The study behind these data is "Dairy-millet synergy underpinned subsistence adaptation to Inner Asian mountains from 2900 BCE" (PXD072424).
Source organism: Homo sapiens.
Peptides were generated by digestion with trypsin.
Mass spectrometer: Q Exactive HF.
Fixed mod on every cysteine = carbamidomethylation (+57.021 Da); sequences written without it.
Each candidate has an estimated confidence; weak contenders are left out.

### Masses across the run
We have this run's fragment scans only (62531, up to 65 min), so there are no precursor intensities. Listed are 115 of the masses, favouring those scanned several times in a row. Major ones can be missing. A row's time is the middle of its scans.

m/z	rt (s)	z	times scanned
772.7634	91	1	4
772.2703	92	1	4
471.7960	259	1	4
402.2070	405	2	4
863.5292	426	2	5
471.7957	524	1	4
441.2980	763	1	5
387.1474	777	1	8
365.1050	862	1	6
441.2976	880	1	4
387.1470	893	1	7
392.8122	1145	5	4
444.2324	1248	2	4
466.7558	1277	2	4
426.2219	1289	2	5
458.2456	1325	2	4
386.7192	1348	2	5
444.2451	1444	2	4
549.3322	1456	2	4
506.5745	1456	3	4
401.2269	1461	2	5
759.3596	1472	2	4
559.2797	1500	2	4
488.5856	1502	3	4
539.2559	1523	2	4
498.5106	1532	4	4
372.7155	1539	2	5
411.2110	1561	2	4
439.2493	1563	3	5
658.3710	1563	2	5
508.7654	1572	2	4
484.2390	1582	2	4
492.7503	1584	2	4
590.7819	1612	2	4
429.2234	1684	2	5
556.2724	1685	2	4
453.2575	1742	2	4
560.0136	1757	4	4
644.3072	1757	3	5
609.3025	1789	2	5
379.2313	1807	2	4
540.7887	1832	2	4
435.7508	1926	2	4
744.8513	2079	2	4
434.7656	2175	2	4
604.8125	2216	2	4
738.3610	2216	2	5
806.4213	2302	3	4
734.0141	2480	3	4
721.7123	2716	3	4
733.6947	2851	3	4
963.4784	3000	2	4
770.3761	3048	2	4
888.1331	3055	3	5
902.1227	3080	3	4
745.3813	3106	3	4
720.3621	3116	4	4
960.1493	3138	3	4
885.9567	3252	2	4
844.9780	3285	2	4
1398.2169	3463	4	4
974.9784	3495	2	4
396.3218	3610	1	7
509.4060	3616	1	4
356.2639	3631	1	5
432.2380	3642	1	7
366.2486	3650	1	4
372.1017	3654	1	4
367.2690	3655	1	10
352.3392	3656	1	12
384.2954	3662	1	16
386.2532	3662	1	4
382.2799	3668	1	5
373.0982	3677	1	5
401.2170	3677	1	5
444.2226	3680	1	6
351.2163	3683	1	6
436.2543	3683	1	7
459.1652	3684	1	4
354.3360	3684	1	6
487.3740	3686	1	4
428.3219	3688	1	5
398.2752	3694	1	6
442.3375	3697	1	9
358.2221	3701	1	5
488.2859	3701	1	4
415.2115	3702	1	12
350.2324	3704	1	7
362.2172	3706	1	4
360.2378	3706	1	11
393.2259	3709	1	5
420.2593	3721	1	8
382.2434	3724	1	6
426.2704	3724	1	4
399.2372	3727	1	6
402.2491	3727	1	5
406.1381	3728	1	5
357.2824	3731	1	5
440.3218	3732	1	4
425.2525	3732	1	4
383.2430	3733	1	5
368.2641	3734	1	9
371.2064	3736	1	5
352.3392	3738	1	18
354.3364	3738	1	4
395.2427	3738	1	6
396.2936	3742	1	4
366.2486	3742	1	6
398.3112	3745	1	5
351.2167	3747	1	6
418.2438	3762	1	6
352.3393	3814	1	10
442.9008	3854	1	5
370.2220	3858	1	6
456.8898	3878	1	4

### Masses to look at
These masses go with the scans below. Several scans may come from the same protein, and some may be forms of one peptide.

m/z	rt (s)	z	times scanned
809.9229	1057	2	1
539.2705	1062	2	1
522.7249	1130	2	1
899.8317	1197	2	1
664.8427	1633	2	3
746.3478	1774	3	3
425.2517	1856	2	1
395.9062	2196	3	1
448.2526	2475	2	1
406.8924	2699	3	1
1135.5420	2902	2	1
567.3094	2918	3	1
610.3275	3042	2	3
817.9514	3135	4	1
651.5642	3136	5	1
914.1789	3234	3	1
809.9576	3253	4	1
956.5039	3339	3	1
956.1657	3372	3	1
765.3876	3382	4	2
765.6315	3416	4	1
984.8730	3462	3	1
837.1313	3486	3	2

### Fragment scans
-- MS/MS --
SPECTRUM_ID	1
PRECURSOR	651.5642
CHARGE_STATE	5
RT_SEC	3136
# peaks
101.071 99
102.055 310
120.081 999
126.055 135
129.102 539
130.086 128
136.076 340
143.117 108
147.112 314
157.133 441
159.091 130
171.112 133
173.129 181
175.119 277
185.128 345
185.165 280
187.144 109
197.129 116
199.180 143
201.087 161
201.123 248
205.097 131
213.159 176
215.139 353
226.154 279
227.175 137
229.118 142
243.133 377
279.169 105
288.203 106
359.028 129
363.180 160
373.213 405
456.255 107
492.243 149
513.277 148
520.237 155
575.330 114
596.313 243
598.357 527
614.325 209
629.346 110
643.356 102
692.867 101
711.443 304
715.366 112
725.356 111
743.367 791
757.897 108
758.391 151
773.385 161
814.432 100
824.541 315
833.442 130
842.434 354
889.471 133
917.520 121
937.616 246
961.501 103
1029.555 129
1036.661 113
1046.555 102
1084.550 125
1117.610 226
Sequences that fit:
1) RVAEGTQ(+0.98)VLELPFKGDDITM(+15.99)VLILPKPEK (0.80)
2) RVAEGTQ(+0.98)VLELP(+15.99)FKGDDITMVLILPKPEK (0.10)
Peak assignments (top candidate):
102.055 imm E
120.081 b2-NH3 2+
129.102 y1-H2O
130.086 y1-NH3
147.112 y1
363.180 b7-H2O 2+
373.213 y3
456.255 b4
513.277 b5
596.313 b6-H2O
598.357 y5
614.325 b6
711.443 y6
725.356 b7-H2O
743.367 b7
842.434 b8
937.616 y8
1036.661 y9
1084.550 b10

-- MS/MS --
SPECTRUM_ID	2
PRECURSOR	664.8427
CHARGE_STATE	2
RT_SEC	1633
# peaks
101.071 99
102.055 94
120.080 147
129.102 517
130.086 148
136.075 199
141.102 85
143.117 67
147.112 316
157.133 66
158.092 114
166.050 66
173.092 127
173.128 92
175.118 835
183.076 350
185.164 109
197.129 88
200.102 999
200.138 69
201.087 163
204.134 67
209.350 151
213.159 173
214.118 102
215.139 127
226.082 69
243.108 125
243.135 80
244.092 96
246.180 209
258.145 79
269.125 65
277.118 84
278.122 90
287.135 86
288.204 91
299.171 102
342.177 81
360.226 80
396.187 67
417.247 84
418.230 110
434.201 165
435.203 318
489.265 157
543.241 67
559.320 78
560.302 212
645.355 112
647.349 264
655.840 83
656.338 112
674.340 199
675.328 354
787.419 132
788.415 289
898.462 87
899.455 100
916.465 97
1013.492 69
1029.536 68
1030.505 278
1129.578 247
Sequences that fit:
1) QAVNQIQ(+0.98)EIQ(+0.98)R (0.55)
2) QANVQIQ(+0.98)EIQ(+0.98)R (0.15)
Peak assignments (top candidate):
101.071 a1
102.055 imm E
158.092 y1-NH3
175.118 y1
183.076 b2-NH3
200.102 b2
214.118 internal VN
215.139 internal IQ(+0.98)-CO
243.108 internal NQ
243.135 internal IQ(+0.98)
287.135 y2-NH3
299.171 b3
342.177 internal VNQ
396.187 b4-NH3
417.247 y3
655.840 precursor-H2O 2+
656.338 precursor-NH3 2+
675.328 y5
788.415 y6
898.462 y7-H2O
899.455 y7-NH3
916.465 y7
1013.492 y8-NH3
1030.505 y8
1129.578 y9

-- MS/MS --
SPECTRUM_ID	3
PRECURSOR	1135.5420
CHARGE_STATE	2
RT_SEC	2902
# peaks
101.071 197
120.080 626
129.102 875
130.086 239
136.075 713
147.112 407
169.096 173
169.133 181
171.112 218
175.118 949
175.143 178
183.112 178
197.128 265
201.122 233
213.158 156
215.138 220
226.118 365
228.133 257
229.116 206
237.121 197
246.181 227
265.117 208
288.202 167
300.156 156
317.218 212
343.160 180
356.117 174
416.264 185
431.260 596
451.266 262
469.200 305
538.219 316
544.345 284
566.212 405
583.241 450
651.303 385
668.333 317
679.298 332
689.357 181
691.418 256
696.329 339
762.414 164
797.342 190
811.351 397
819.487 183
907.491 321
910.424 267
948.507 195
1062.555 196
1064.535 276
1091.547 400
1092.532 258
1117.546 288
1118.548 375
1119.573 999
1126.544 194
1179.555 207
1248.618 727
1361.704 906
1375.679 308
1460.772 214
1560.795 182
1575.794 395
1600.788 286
Sequences that fit:
1) TYFGAEPQPVN(+0.98)FVEASDQIR picked at isotope +1 (0.85)
Peak assignments:
101.071 imm Q
120.080 imm F
136.075 imm Y
175.118 y1
237.121 a2
265.117 b2
288.202 y2
300.156 internal VEA
416.264 y3
469.200 b4
689.357 y6
1064.535 y9
1179.555 y10
1375.679 y12
1600.788 y14

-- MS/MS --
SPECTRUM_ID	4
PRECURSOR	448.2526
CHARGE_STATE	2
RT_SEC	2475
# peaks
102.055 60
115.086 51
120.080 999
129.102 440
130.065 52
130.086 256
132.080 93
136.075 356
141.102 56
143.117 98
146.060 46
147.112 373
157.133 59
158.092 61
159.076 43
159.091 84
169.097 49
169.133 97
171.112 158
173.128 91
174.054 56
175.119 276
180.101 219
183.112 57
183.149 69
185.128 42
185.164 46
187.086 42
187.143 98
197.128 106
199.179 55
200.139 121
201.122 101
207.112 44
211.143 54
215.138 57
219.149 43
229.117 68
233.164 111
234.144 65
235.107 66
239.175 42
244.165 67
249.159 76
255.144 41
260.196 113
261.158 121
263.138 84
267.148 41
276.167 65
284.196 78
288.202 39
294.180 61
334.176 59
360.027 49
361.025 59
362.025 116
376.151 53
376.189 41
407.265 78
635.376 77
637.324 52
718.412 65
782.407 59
Sequences that fit:
1) LM(+15.99)N(+0.98)IFLK (0.95)
Peak assignments:
120.080 imm F
129.102 y1-H2O
130.086 y1-NH3
147.112 y1
197.128 b2-CH4SO
260.196 y2
376.151 b3
407.265 y3
635.376 y5
718.412 y6-CH4SO
782.407 y6

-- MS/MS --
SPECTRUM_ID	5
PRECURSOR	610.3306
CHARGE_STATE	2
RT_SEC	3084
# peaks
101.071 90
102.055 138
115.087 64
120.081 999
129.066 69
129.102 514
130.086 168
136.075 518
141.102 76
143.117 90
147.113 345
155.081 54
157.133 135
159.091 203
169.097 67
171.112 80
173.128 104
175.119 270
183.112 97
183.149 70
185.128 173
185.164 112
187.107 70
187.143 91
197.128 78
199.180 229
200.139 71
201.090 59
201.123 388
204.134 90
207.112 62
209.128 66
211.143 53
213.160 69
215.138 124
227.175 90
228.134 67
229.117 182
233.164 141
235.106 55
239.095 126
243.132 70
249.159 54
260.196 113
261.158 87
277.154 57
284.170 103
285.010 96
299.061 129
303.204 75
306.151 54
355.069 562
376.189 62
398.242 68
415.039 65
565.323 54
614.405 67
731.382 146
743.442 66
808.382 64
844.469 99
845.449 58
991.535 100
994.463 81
Sequences that fit:
1) N(+0.98)LFLSNVFHK (0.95)
Peak assignments:
120.081 imm F
129.102 y1-H2O
130.086 y1-NH3
147.113 y1
201.123 a2
229.117 b2
284.170 y2
376.189 b3
731.382 y6
844.469 y7
991.535 y8

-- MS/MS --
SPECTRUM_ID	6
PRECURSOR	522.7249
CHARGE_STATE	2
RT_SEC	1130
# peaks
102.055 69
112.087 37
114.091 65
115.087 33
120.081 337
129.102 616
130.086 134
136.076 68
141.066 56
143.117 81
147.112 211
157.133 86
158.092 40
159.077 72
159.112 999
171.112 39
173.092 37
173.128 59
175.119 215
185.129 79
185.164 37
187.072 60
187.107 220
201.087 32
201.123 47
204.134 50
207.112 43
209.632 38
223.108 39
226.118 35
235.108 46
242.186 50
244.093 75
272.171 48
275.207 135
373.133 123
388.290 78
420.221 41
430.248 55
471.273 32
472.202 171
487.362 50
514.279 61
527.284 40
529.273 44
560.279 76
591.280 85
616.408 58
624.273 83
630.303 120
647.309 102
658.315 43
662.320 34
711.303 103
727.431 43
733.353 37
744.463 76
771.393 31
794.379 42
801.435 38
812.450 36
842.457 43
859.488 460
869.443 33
Sequences that fit:
1) ADFSGM(+15.99)SSAR (0.90)
Peak assignments:
112.087 imm R-NH3
120.081 imm F
158.092 y1-NH3
159.077 a2
175.119 y1
187.072 b2
420.221 y4
560.279 y6-CH4SO
624.273 y6
647.309 y7-CH4SO
711.303 y7
794.379 y8-CH4SO

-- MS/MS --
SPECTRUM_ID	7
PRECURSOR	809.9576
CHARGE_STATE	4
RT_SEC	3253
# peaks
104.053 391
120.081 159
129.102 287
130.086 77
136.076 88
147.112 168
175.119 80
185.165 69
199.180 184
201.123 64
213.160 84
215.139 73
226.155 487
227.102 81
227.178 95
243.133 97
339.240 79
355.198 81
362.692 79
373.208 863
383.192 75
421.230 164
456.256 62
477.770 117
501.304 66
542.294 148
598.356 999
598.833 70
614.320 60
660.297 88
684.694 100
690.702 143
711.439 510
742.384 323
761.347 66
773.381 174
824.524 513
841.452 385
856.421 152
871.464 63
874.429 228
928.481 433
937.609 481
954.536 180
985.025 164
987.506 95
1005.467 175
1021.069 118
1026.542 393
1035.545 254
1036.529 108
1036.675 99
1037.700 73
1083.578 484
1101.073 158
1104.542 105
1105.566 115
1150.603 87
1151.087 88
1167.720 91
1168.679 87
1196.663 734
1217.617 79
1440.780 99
Sequences that fit:
1) RVAEGTQVLELPFKGDDITMVLILPKPEK (0.99)
Peak assignments:
104.053 imm M
120.081 b2-NH3 2+
129.102 y1-H2O
130.086 y1-NH3
147.112 y1
185.165 internal VL-CO
213.160 internal VL
215.139 internal IT
226.155 internal PK
227.102 internal PE
243.133 internal LE
339.240 internal LPK
355.198 y3-H2O
362.692 b7-H2O 2+
373.208 y3
421.230 b8 2+
456.256 b4
477.770 b9 2+
501.304 y4
542.294 b10 2+
598.356 y5
598.833 b11 2+
614.320 b6
660.297 internal PFKGDD
690.702 b19 3+
711.439 y6
742.384 b7
824.524 y7
841.452 b8
928.481 b17 2+
937.609 y8
954.536 b9
985.025 b18 2+
1021.069 y18 2+
1026.542 b19-H2O 2+
1035.545 b19 2+
1036.675 y9
1083.578 b10
1101.073 b20 2+
1150.603 b21 2+
1167.720 y10
1196.663 b11
1440.780 b13

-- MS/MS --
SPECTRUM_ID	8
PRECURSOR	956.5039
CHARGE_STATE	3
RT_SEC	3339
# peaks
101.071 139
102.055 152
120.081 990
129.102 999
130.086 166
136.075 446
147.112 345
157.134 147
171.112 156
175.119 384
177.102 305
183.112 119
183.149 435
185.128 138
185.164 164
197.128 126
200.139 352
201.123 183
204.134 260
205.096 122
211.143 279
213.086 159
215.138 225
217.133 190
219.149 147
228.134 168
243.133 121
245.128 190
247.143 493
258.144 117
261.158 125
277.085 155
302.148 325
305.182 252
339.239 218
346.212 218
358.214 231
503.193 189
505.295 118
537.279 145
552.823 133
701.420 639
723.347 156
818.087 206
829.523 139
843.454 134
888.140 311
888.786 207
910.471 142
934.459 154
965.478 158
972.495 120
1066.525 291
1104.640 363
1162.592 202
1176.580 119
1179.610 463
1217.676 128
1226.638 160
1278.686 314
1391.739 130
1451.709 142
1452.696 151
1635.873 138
Sequences that fit:
1) GFPIKEDFLEQ(+0.98)SEQLFGAKPVSLTGK picked at isotope +1 (0.45)
2) GFPIKEDFLEQSEQ(+0.98)LFGAKPVSLTGK picked at isotope +1 (0.45)
Peak assignments (top candidate):
101.071 imm Q
102.055 imm E
120.081 imm F
129.102 y1-H2O
130.086 y1-NH3
147.112 y1
177.102 a2
201.123 y4-NH3 2+
204.134 y2
205.096 b2
302.148 b3
305.182 y3
339.239 internal PIK
358.214 internal FPI
505.295 y5
552.823 y11 2+
701.420 y7
829.523 y8
888.140 y24 3+
910.471 y17 2+
934.459 b8
1104.640 y11
1162.592 y21 2+
1176.580 b10
1226.638 y22 2+

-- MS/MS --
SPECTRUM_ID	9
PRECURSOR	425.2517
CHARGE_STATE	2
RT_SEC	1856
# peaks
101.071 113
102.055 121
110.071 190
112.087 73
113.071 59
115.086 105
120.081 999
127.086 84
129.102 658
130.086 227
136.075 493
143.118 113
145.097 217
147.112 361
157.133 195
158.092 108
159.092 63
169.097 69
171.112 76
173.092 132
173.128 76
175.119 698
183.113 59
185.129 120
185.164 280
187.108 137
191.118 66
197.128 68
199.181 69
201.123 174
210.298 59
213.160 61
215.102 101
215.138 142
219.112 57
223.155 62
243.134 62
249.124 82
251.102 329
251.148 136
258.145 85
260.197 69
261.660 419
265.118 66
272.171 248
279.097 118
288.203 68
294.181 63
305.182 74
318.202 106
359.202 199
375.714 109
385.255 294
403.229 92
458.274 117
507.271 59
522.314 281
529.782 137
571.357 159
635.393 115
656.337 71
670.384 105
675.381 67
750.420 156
Sequences that fit:
1) VDLHLPR (0.90)
Peak assignments:
110.071 imm H
112.087 imm R-NH3
158.092 y1-NH3
175.119 y1
187.108 a2
215.102 b2
261.660 y4 2+
272.171 y2
318.202 y5 2+
375.714 y6 2+
385.255 y3
522.314 y4
635.393 y5
675.381 b6
750.420 y6

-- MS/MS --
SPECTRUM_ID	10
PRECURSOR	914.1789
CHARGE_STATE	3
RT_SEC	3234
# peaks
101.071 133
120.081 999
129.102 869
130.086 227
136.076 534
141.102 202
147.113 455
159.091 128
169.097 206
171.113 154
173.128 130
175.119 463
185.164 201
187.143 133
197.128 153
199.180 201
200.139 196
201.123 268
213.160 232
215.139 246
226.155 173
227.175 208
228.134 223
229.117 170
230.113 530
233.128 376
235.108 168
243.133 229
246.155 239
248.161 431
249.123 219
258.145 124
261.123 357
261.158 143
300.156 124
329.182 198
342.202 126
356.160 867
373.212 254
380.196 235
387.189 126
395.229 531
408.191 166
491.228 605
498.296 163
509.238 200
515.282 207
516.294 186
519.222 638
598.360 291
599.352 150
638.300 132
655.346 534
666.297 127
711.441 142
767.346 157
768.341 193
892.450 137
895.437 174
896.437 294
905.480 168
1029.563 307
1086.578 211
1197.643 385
Compared with scan 7, the neutral mass is about 496.29 Da lighter. Shared peaks include scan 7's y1, y3, y5 and y6.
Sequences that fit:
1) TQVLELPFKGDDITM(+15.99)VLILPKPEK (0.75)
Peak assignments:
101.071 imm Q
120.081 imm F
129.102 y1-H2O
130.086 y1-NH3
147.113 y1
230.113 b2
258.145 y2-H2O
329.182 b3
373.212 y3
598.360 y5
711.441 y6

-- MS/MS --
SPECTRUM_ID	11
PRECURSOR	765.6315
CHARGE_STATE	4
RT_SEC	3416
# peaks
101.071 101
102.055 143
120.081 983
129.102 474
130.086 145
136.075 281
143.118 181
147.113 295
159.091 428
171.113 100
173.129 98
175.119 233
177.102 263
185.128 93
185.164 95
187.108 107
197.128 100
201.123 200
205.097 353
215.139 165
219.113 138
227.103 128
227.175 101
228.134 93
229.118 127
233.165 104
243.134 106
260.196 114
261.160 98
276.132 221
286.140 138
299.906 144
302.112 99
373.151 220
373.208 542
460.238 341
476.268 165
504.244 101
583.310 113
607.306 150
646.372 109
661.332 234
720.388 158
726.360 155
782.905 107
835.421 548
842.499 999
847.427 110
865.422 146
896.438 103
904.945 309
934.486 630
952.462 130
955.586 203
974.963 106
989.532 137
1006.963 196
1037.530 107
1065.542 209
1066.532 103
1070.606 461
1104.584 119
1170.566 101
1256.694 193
Sequences that fit:
1) FRIEDGFSLKEQ(+0.98)LQ(+0.98)DM(+15.99)GLVDLFSPEK (0.95)
Peak assignments:
102.055 imm E
120.081 imm F
129.102 y1-H2O
130.086 y1-NH3
143.118 internal GL-CO
147.113 y1
171.113 internal GL
173.129 internal SL-CO
177.102 internal GF-CO
187.108 y3 2+
201.123 internal SL
205.097 internal GF
215.139 internal IE-CO
227.103 internal PE
229.118 internal DL
233.165 internal LF-CO
243.134 internal IE
261.160 internal LF
373.208 y3
460.238 y4
607.306 y5
661.332 b5
720.388 y6
726.360 b12 2+
782.905 b13 2+
835.421 y7
847.427 b14 2+
865.422 b7
896.438 b23 3+
904.945 b15 2+
934.486 y8
952.462 b8
1006.963 b17 2+
1065.542 b9
1104.584 y10
1170.566 b20 2+

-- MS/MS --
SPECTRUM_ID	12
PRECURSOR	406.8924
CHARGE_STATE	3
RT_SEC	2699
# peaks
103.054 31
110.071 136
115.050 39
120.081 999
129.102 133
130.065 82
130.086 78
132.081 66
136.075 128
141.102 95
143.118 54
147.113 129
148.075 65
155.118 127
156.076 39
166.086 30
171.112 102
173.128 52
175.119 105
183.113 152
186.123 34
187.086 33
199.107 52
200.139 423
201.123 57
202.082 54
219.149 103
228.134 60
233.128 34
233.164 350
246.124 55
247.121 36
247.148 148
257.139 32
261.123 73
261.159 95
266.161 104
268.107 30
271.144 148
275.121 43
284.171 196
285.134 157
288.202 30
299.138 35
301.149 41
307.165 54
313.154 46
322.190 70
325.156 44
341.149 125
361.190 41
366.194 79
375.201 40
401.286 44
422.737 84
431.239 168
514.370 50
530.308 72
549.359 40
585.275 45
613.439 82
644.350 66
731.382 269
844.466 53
Compared with scan 5, this peptide measures about 0.99 Da lighter. Shared peaks include scan 5's y1, y2, y6 and y7. Moved by the same mass: that scan's b3 to 375.201.
Sequences that fit:
1) NLFLSNVFHK (0.99)
Peak assignments:
110.071 imm H
120.081 imm F
129.102 y1-H2O
130.086 y1-NH3
147.113 y1
173.128 internal LS-CO
183.113 internal LS-H2O
200.139 a2
201.123 internal LS
202.082 internal SN
228.134 b2
233.164 internal LF-CO
257.139 internal FH-CO
261.159 internal LF
266.161 y2-H2O
284.171 y2
285.134 internal FH
301.149 internal SNV
366.194 y6 2+
375.201 b3
422.737 y7 2+
431.239 y3
530.308 y4
644.350 y5
731.382 y6
844.466 y7

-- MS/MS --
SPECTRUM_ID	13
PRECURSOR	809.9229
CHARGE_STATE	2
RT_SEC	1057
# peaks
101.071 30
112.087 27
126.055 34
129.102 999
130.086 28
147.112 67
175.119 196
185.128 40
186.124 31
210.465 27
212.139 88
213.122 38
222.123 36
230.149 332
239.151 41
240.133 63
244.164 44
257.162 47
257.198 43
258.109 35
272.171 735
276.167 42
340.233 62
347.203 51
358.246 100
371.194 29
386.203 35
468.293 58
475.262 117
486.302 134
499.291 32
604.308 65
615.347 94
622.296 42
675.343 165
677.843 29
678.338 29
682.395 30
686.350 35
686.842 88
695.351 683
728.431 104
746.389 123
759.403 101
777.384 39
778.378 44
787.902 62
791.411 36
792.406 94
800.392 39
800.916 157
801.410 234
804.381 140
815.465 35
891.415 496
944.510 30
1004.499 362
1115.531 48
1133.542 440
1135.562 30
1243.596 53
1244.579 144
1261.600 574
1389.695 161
Sequences that fit:
1) TKKQELSEAEQATR (0.99)
Peak assignments:
101.071 imm Q
112.087 imm R-NH3
175.119 y1
212.139 b2-H2O
213.122 b2-NH3
230.149 b2
257.162 internal KQ
257.198 internal KK
258.109 internal QE
276.167 y2
340.233 b3-H2O
347.203 y3
358.246 b3
371.194 internal QEL
386.203 internal KQE
468.293 b4-H2O
475.262 y4
486.302 b4
499.291 internal KQEL
604.308 y5
615.347 b5
622.296 y11-H2O 2+
675.343 y6
686.350 y12-H2O 2+
686.842 y12-NH3 2+
695.351 y12 2+
728.431 b6
759.403 y13 2+
800.916 precursor-H2O 2+
801.410 precursor-NH3 2+
804.381 y7
815.465 b7
891.415 y8
944.510 b8
1004.499 y9
1115.531 y10-H2O
1133.542 y10
1243.596 y11-H2O
1244.579 y11-NH3
1261.600 y11
1389.695 y12

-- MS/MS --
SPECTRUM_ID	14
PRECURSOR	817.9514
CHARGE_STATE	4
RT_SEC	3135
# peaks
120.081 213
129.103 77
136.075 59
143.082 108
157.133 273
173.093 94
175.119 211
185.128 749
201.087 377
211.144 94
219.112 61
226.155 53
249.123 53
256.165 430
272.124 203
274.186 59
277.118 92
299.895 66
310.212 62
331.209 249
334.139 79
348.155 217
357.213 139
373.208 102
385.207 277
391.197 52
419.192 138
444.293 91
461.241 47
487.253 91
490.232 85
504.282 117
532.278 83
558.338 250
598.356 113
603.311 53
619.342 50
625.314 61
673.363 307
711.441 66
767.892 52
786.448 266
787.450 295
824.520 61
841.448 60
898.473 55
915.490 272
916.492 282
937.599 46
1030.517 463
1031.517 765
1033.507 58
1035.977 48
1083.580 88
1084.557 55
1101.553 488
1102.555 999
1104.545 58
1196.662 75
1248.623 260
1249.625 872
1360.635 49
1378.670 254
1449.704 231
Sequences that fit:
1) RVAEGTQVLELPFKGDDITM(+31.99)VLILPKPEK (0.35)
Peak assignments:
120.081 b2-NH3 2+
129.103 y1-H2O
373.208 y3
598.356 y5
711.441 y6
824.520 y7
841.448 b8
937.599 y8
1083.580 b10
1196.662 b11

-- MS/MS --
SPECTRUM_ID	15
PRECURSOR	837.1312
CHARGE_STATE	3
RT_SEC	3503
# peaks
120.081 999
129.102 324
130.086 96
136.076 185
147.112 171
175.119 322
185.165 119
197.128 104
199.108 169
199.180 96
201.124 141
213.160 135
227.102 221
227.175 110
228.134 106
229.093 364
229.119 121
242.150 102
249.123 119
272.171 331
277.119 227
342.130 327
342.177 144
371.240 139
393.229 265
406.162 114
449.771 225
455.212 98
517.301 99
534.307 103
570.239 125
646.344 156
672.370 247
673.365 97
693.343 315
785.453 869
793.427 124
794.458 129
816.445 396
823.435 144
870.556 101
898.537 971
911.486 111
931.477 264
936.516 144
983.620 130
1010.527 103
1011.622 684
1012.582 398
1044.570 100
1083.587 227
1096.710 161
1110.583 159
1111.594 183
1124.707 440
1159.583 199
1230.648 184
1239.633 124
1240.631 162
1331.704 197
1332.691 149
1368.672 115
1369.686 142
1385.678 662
Sequences that fit:
1) SRDLSLLILLPEDIN(+0.98)GLEQLEK (0.99)
Peak assignments:
129.102 y1-H2O
130.086 y1-NH3
147.112 y1
199.108 internal PE-CO
199.180 internal LL-CO
201.124 internal LS
227.102 internal PE
227.175 internal LL
229.119 internal DL
242.150 internal QL
342.130 internal PED
393.229 b7 2+
449.771 b8 2+
455.212 internal LPED
517.301 y4
570.239 internal PEDIN(+0.98)
646.344 y5
672.370 b6
693.343 y12 2+
785.453 b7
816.445 y7
898.537 b8
931.477 y8
983.620 a9
1011.622 b9
1044.570 y9
1096.710 a10
1124.707 b10
1159.583 y10
1368.672 y12-NH3
1369.686 y12-NH3 isotope
1385.678 y12

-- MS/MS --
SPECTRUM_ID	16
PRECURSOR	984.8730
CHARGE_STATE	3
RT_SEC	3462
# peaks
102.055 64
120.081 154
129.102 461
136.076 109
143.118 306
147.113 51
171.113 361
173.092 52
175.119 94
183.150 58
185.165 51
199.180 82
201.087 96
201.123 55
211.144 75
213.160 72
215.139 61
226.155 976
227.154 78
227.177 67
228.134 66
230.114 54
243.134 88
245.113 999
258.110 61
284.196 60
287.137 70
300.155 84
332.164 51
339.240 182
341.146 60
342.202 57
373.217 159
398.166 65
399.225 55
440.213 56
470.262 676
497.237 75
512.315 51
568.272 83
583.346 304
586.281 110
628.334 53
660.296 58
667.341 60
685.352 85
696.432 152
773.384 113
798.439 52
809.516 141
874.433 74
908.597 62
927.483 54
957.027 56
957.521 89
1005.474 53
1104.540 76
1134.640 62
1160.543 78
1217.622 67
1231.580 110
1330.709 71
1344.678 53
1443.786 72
Sequences that fit:
1) VAEGTQVLELPFKGDDITMVLILPKPE (0.99)
Peak assignments:
102.055 imm E
120.081 imm F
143.118 a2
171.113 b2
173.092 internal AE-CO
183.150 internal LP-CO
185.165 internal VL-CO
199.180 internal LI-CO
201.087 internal AE
211.144 internal LP
213.160 internal VL
215.139 internal IT
226.155 internal PK
227.177 internal LI
228.134 internal QV
230.114 internal TQ
243.134 internal LE
245.113 y2
258.110 internal AEG
287.137 internal GTQ
300.155 b3
332.164 internal TMV
339.240 internal LPK
342.202 internal VLE
440.213 b5-H2O
470.262 y4
568.272 b6-H2O
583.346 y5
586.281 b6
660.296 internal PFKGDD
667.341 b7-H2O
685.352 b7
696.432 y6
798.439 b8
809.516 y7
927.483 b9
957.027 y17 2+
957.521 y17 2+ isotope
1134.640 y20 2+

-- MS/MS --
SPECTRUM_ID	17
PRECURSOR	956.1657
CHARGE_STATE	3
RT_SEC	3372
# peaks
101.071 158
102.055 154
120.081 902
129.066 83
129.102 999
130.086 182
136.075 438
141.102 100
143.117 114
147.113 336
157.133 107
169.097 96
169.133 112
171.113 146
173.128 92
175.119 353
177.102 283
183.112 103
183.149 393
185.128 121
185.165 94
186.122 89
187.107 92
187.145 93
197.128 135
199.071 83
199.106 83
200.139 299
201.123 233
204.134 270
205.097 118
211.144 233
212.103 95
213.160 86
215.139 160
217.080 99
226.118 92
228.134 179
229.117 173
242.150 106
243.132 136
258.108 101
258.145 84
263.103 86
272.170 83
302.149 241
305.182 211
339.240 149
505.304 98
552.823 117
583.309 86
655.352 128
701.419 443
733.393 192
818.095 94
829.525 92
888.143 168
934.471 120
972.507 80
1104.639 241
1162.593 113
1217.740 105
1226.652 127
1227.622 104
Sequences that fit:
1) GFPIKEDFLEQ(+0.98)SEQLFGAKPVSLTGK (0.50)
2) GFPIKEDFLEQSEQ(+0.98)LFGAKPVSLTGK (0.40)
Peak assignments (top candidate):
101.071 imm Q
102.055 imm E
120.081 imm F
129.102 y1-H2O
130.086 y1-NH3
147.113 y1
177.102 a2
186.122 y2-H2O
187.107 y2-NH3
201.123 y4-NH3 2+
204.134 y2
205.097 b2
272.170 b5 2+
302.149 b3
305.182 y3
339.240 internal PIK
505.304 y5
552.823 y11 2+
583.309 internal PIKED
655.352 b6-NH3
701.419 y7
829.525 y8
888.143 y24 3+
934.471 b8
1104.639 y11
1162.593 y21 2+
1217.740 y12
1226.652 y22 2+

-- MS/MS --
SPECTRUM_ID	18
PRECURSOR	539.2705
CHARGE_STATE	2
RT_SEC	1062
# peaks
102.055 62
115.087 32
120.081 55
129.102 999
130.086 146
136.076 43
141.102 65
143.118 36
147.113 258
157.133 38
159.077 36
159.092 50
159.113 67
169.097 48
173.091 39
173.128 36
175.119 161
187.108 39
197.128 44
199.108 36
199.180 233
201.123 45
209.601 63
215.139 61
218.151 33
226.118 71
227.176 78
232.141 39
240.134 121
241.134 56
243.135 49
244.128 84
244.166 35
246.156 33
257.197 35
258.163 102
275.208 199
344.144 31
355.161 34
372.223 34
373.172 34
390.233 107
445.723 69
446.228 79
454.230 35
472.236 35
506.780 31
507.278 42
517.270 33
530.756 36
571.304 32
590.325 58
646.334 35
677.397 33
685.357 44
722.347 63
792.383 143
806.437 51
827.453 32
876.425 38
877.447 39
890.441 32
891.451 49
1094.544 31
Sequences that fit:
1) WVSN(+0.98)KTEGR (0.70)
Peak assignments:
102.055 imm E
159.092 imm W
175.119 y1
232.141 y2
258.163 a2
446.228 y8 2+
530.756 precursor-NH3 2+
590.325 y5
792.383 y7
891.451 y8

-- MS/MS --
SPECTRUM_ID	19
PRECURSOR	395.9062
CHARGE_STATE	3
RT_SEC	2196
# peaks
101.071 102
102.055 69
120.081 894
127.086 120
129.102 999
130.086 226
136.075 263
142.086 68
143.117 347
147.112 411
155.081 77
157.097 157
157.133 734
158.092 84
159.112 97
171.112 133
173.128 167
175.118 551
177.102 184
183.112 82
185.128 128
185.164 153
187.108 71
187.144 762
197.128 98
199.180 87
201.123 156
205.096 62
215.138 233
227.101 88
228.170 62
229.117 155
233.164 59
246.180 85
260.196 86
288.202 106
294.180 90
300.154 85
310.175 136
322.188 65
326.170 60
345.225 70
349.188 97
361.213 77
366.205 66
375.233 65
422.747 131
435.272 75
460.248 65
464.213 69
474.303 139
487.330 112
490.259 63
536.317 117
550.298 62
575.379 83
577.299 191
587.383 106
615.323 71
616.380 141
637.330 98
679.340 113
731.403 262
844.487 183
Sequences that fit:
1) IVQIDAEKIR picked at isotope +1 (0.99)
Peak assignments:
101.071 imm Q
102.055 imm E
158.092 y1-NH3
175.118 y1
185.164 a2
288.202 y2
366.205 y6 2+
422.747 y7 2+
616.380 y5
731.403 y6
844.487 y7

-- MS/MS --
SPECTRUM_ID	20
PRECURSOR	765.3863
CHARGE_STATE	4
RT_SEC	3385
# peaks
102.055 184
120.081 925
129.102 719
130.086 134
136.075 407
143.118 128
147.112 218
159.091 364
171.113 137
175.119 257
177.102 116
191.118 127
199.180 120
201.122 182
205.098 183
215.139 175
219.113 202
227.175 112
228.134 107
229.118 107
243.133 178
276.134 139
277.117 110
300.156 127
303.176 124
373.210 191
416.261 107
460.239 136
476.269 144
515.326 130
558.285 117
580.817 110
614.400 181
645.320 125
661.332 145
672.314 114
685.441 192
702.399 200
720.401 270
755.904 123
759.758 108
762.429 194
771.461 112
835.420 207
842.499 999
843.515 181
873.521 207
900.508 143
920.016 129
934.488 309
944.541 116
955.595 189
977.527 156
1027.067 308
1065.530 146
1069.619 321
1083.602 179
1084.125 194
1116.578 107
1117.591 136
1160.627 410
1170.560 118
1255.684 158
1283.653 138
Sequences that fit:
1) FRIEDGFSLKEQLQDM(+15.99)GLVDLFSPEK picked at isotope +1 (0.75)
2) FRIEDGFSLKEQLQ(+0.98)DM(+15.99)GLVDLFSPEK (0.05)
Peak assignments (top candidate):
102.055 imm E
120.081 imm F
129.102 y1-H2O
130.086 y1-NH3
147.112 y1
373.210 y3
460.239 y4
661.332 b5
720.401 y6
835.420 y7
934.488 y8
1065.530 b9

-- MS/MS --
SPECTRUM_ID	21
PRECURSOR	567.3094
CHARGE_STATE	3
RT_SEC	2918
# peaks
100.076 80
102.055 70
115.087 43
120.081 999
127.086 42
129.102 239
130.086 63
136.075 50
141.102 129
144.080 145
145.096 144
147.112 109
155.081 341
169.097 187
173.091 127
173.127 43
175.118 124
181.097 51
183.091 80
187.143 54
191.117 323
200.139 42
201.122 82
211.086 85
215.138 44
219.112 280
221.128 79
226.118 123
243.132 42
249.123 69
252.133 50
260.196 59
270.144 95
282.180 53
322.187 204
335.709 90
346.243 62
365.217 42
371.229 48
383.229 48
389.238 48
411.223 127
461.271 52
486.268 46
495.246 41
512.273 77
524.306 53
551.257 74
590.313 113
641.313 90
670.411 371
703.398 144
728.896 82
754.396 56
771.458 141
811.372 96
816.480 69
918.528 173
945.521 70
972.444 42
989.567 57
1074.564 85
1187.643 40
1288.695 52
Sequences that fit: no peptide assigned

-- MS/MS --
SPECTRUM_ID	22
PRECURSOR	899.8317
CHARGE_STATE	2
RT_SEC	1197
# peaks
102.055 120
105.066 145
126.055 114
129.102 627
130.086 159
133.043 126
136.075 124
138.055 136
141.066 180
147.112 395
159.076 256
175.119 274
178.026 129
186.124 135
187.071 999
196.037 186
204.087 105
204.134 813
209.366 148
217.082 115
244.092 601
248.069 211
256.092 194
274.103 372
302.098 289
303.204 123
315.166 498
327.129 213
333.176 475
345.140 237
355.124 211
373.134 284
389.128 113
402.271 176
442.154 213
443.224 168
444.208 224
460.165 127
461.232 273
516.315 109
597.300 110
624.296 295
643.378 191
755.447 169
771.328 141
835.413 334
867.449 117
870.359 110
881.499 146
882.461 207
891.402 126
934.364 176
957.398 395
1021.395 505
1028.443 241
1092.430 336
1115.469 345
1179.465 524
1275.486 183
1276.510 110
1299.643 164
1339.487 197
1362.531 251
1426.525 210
Sequences that fit:
1) ADGESCSASM(+31.99)M(+15.99)YQEGK (0.90)
Peak assignments:
102.055 imm E
129.102 y1-H2O
130.086 y1-NH3
133.043 imm C(cam)
136.075 imm Y
147.112 y1
159.076 a2
186.124 y2-H2O
187.071 b2
204.134 y2
217.082 internal ES
244.092 b3
248.069 internal SC
256.092 internal GES-H2O
274.103 internal GES
302.098 internal DGE
315.166 y3-H2O
333.176 y3
345.140 a4
355.124 b4-H2O
373.134 b4
389.128 internal DGES
442.154 b5-H2O
443.224 y4-H2O
444.208 y4-NH3
460.165 b5
461.232 y4
624.296 y5
771.328 y6
870.359 y7-CH4SO
934.364 y7
957.398 y8-CH4SO
1021.395 y8
1092.430 y9
1115.469 y10-CH4SO
1179.465 y10
1275.486 y11-CH4SO
1339.487 y11
1362.531 y12-CH4SO
1426.525 y12

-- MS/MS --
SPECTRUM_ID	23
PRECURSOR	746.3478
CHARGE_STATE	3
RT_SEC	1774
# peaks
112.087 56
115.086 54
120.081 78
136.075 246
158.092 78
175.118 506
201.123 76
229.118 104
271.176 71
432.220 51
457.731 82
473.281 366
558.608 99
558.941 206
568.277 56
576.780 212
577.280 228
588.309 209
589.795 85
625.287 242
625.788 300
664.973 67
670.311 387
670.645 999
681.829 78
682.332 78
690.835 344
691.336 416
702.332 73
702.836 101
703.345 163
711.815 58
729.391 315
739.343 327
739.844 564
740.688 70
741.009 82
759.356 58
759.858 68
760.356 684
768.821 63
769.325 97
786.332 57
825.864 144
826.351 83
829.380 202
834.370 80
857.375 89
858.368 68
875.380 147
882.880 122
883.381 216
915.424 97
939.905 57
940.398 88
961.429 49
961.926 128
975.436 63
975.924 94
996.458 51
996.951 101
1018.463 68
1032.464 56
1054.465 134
Sequences that fit:
1) ITMCTQQAP(+15.99)GQKECDNALR (0.20)
2) ITM(+15.99)CTQQAPGQKECDNALR (0.05)
Peak assignments (top candidate):
112.087 imm R-NH3
158.092 y1-NH3
175.118 y1
271.176 y2-NH3
473.281 y4
588.309 y5
882.880 b15 2+
883.381 b15 2+ isotope
939.905 b16 2+

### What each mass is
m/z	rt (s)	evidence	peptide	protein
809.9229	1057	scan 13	TKKQELSEAEQATR	C3
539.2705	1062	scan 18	WVSN(+0.98)KTEGR (uncertain)	SERPINC1, if the peptide is right
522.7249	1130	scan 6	ADFSGM(+15.99)SSAR	SERPINB10
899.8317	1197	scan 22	ADGESCSASM(+31.99)M(+15.99)YQEGK	SERPINC1
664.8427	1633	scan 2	QAVNQIQ(+0.98)EIQ(+0.98)R (uncertain)	-
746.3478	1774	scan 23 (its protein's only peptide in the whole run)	ITMCTQQAP(+15.99)GQKECDNALR (only a guess)	TLN1, if the peptide is right (rests on one peptide)
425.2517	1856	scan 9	VDLHLPR	SERPINB3 (or a close relative)
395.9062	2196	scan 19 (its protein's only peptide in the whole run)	IVQIDAEKIR picked at isotope +1	DNAAF4 (rests on one peptide)
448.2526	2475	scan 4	LM(+15.99)N(+0.98)IFLK	C3
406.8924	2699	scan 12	NLFLSNVFHK	SERPINB10
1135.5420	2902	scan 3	TYFGAEPQPVN(+0.98)FVEASDQIR picked at isotope +1	SERPINB10
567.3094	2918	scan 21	not assigned	-
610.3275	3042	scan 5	N(+0.98)LFLSNVFHK	SERPINB10
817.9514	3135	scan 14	RVAEGTQVLELPFKGDDITM(+31.99)VLILPKPEK (only a guess)	SERPINC1, if the peptide is right
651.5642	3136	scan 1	RVAEGTQ(+0.98)VLELPFKGDDITM(+15.99)VLILPKPEK (site uncertain)	SERPINC1
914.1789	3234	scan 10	TQVLELPFKGDDITM(+15.99)VLILPKPEK (uncertain)	SERPINC1, if the peptide is right
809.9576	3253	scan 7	RVAEGTQVLELPFKGDDITMVLILPKPEK	SERPINC1
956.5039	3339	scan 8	GFPIKEDFLEQ(+0.98)SEQLFGAKPVSLTGK picked at isotope +1 (uncertain)	SERPINF2
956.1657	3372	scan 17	GFPIKEDFLEQ(+0.98)SEQLFGAKPVSLTGK (site uncertain)	SERPINF2
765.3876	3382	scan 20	FRIEDGFSLKEQLQDM(+15.99)GLVDLFSPEK picked at isotope +1 (uncertain)	SERPINC1, if the peptide is right
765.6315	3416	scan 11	FRIEDGFSLKEQ(+0.98)LQ(+0.98)DM(+15.99)GLVDLFSPEK	SERPINC1
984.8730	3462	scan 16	VAEGTQVLELPFKGDDITMVLILPKPE	SERPINC1
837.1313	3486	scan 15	SRDLSLLILLPEDIN(+0.98)GLEQLEK	SERPINB10

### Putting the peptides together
- Scans 1, 7, 11, 16 and 22: 4 peptides of Antithrombin-III (SERPINC1, P01008). These scans cover residues 274-289, 294-322 and 355-380 of its 464 residues. Scans 10, 14, 18 and 20 may belong here too.
- Scans 3, 5, 6, 12 and 15: 4 peptides of Serpin B10 (SERPINB10, P48595). These scans cover residues 132-151, 245-266 and 320-339 of its 397 residues.
- Scans 4 and 13: 2 peptides of Complement C3 (C3, P01024). These scans cover residues 426-439 and 790-796 of its 1663 residues.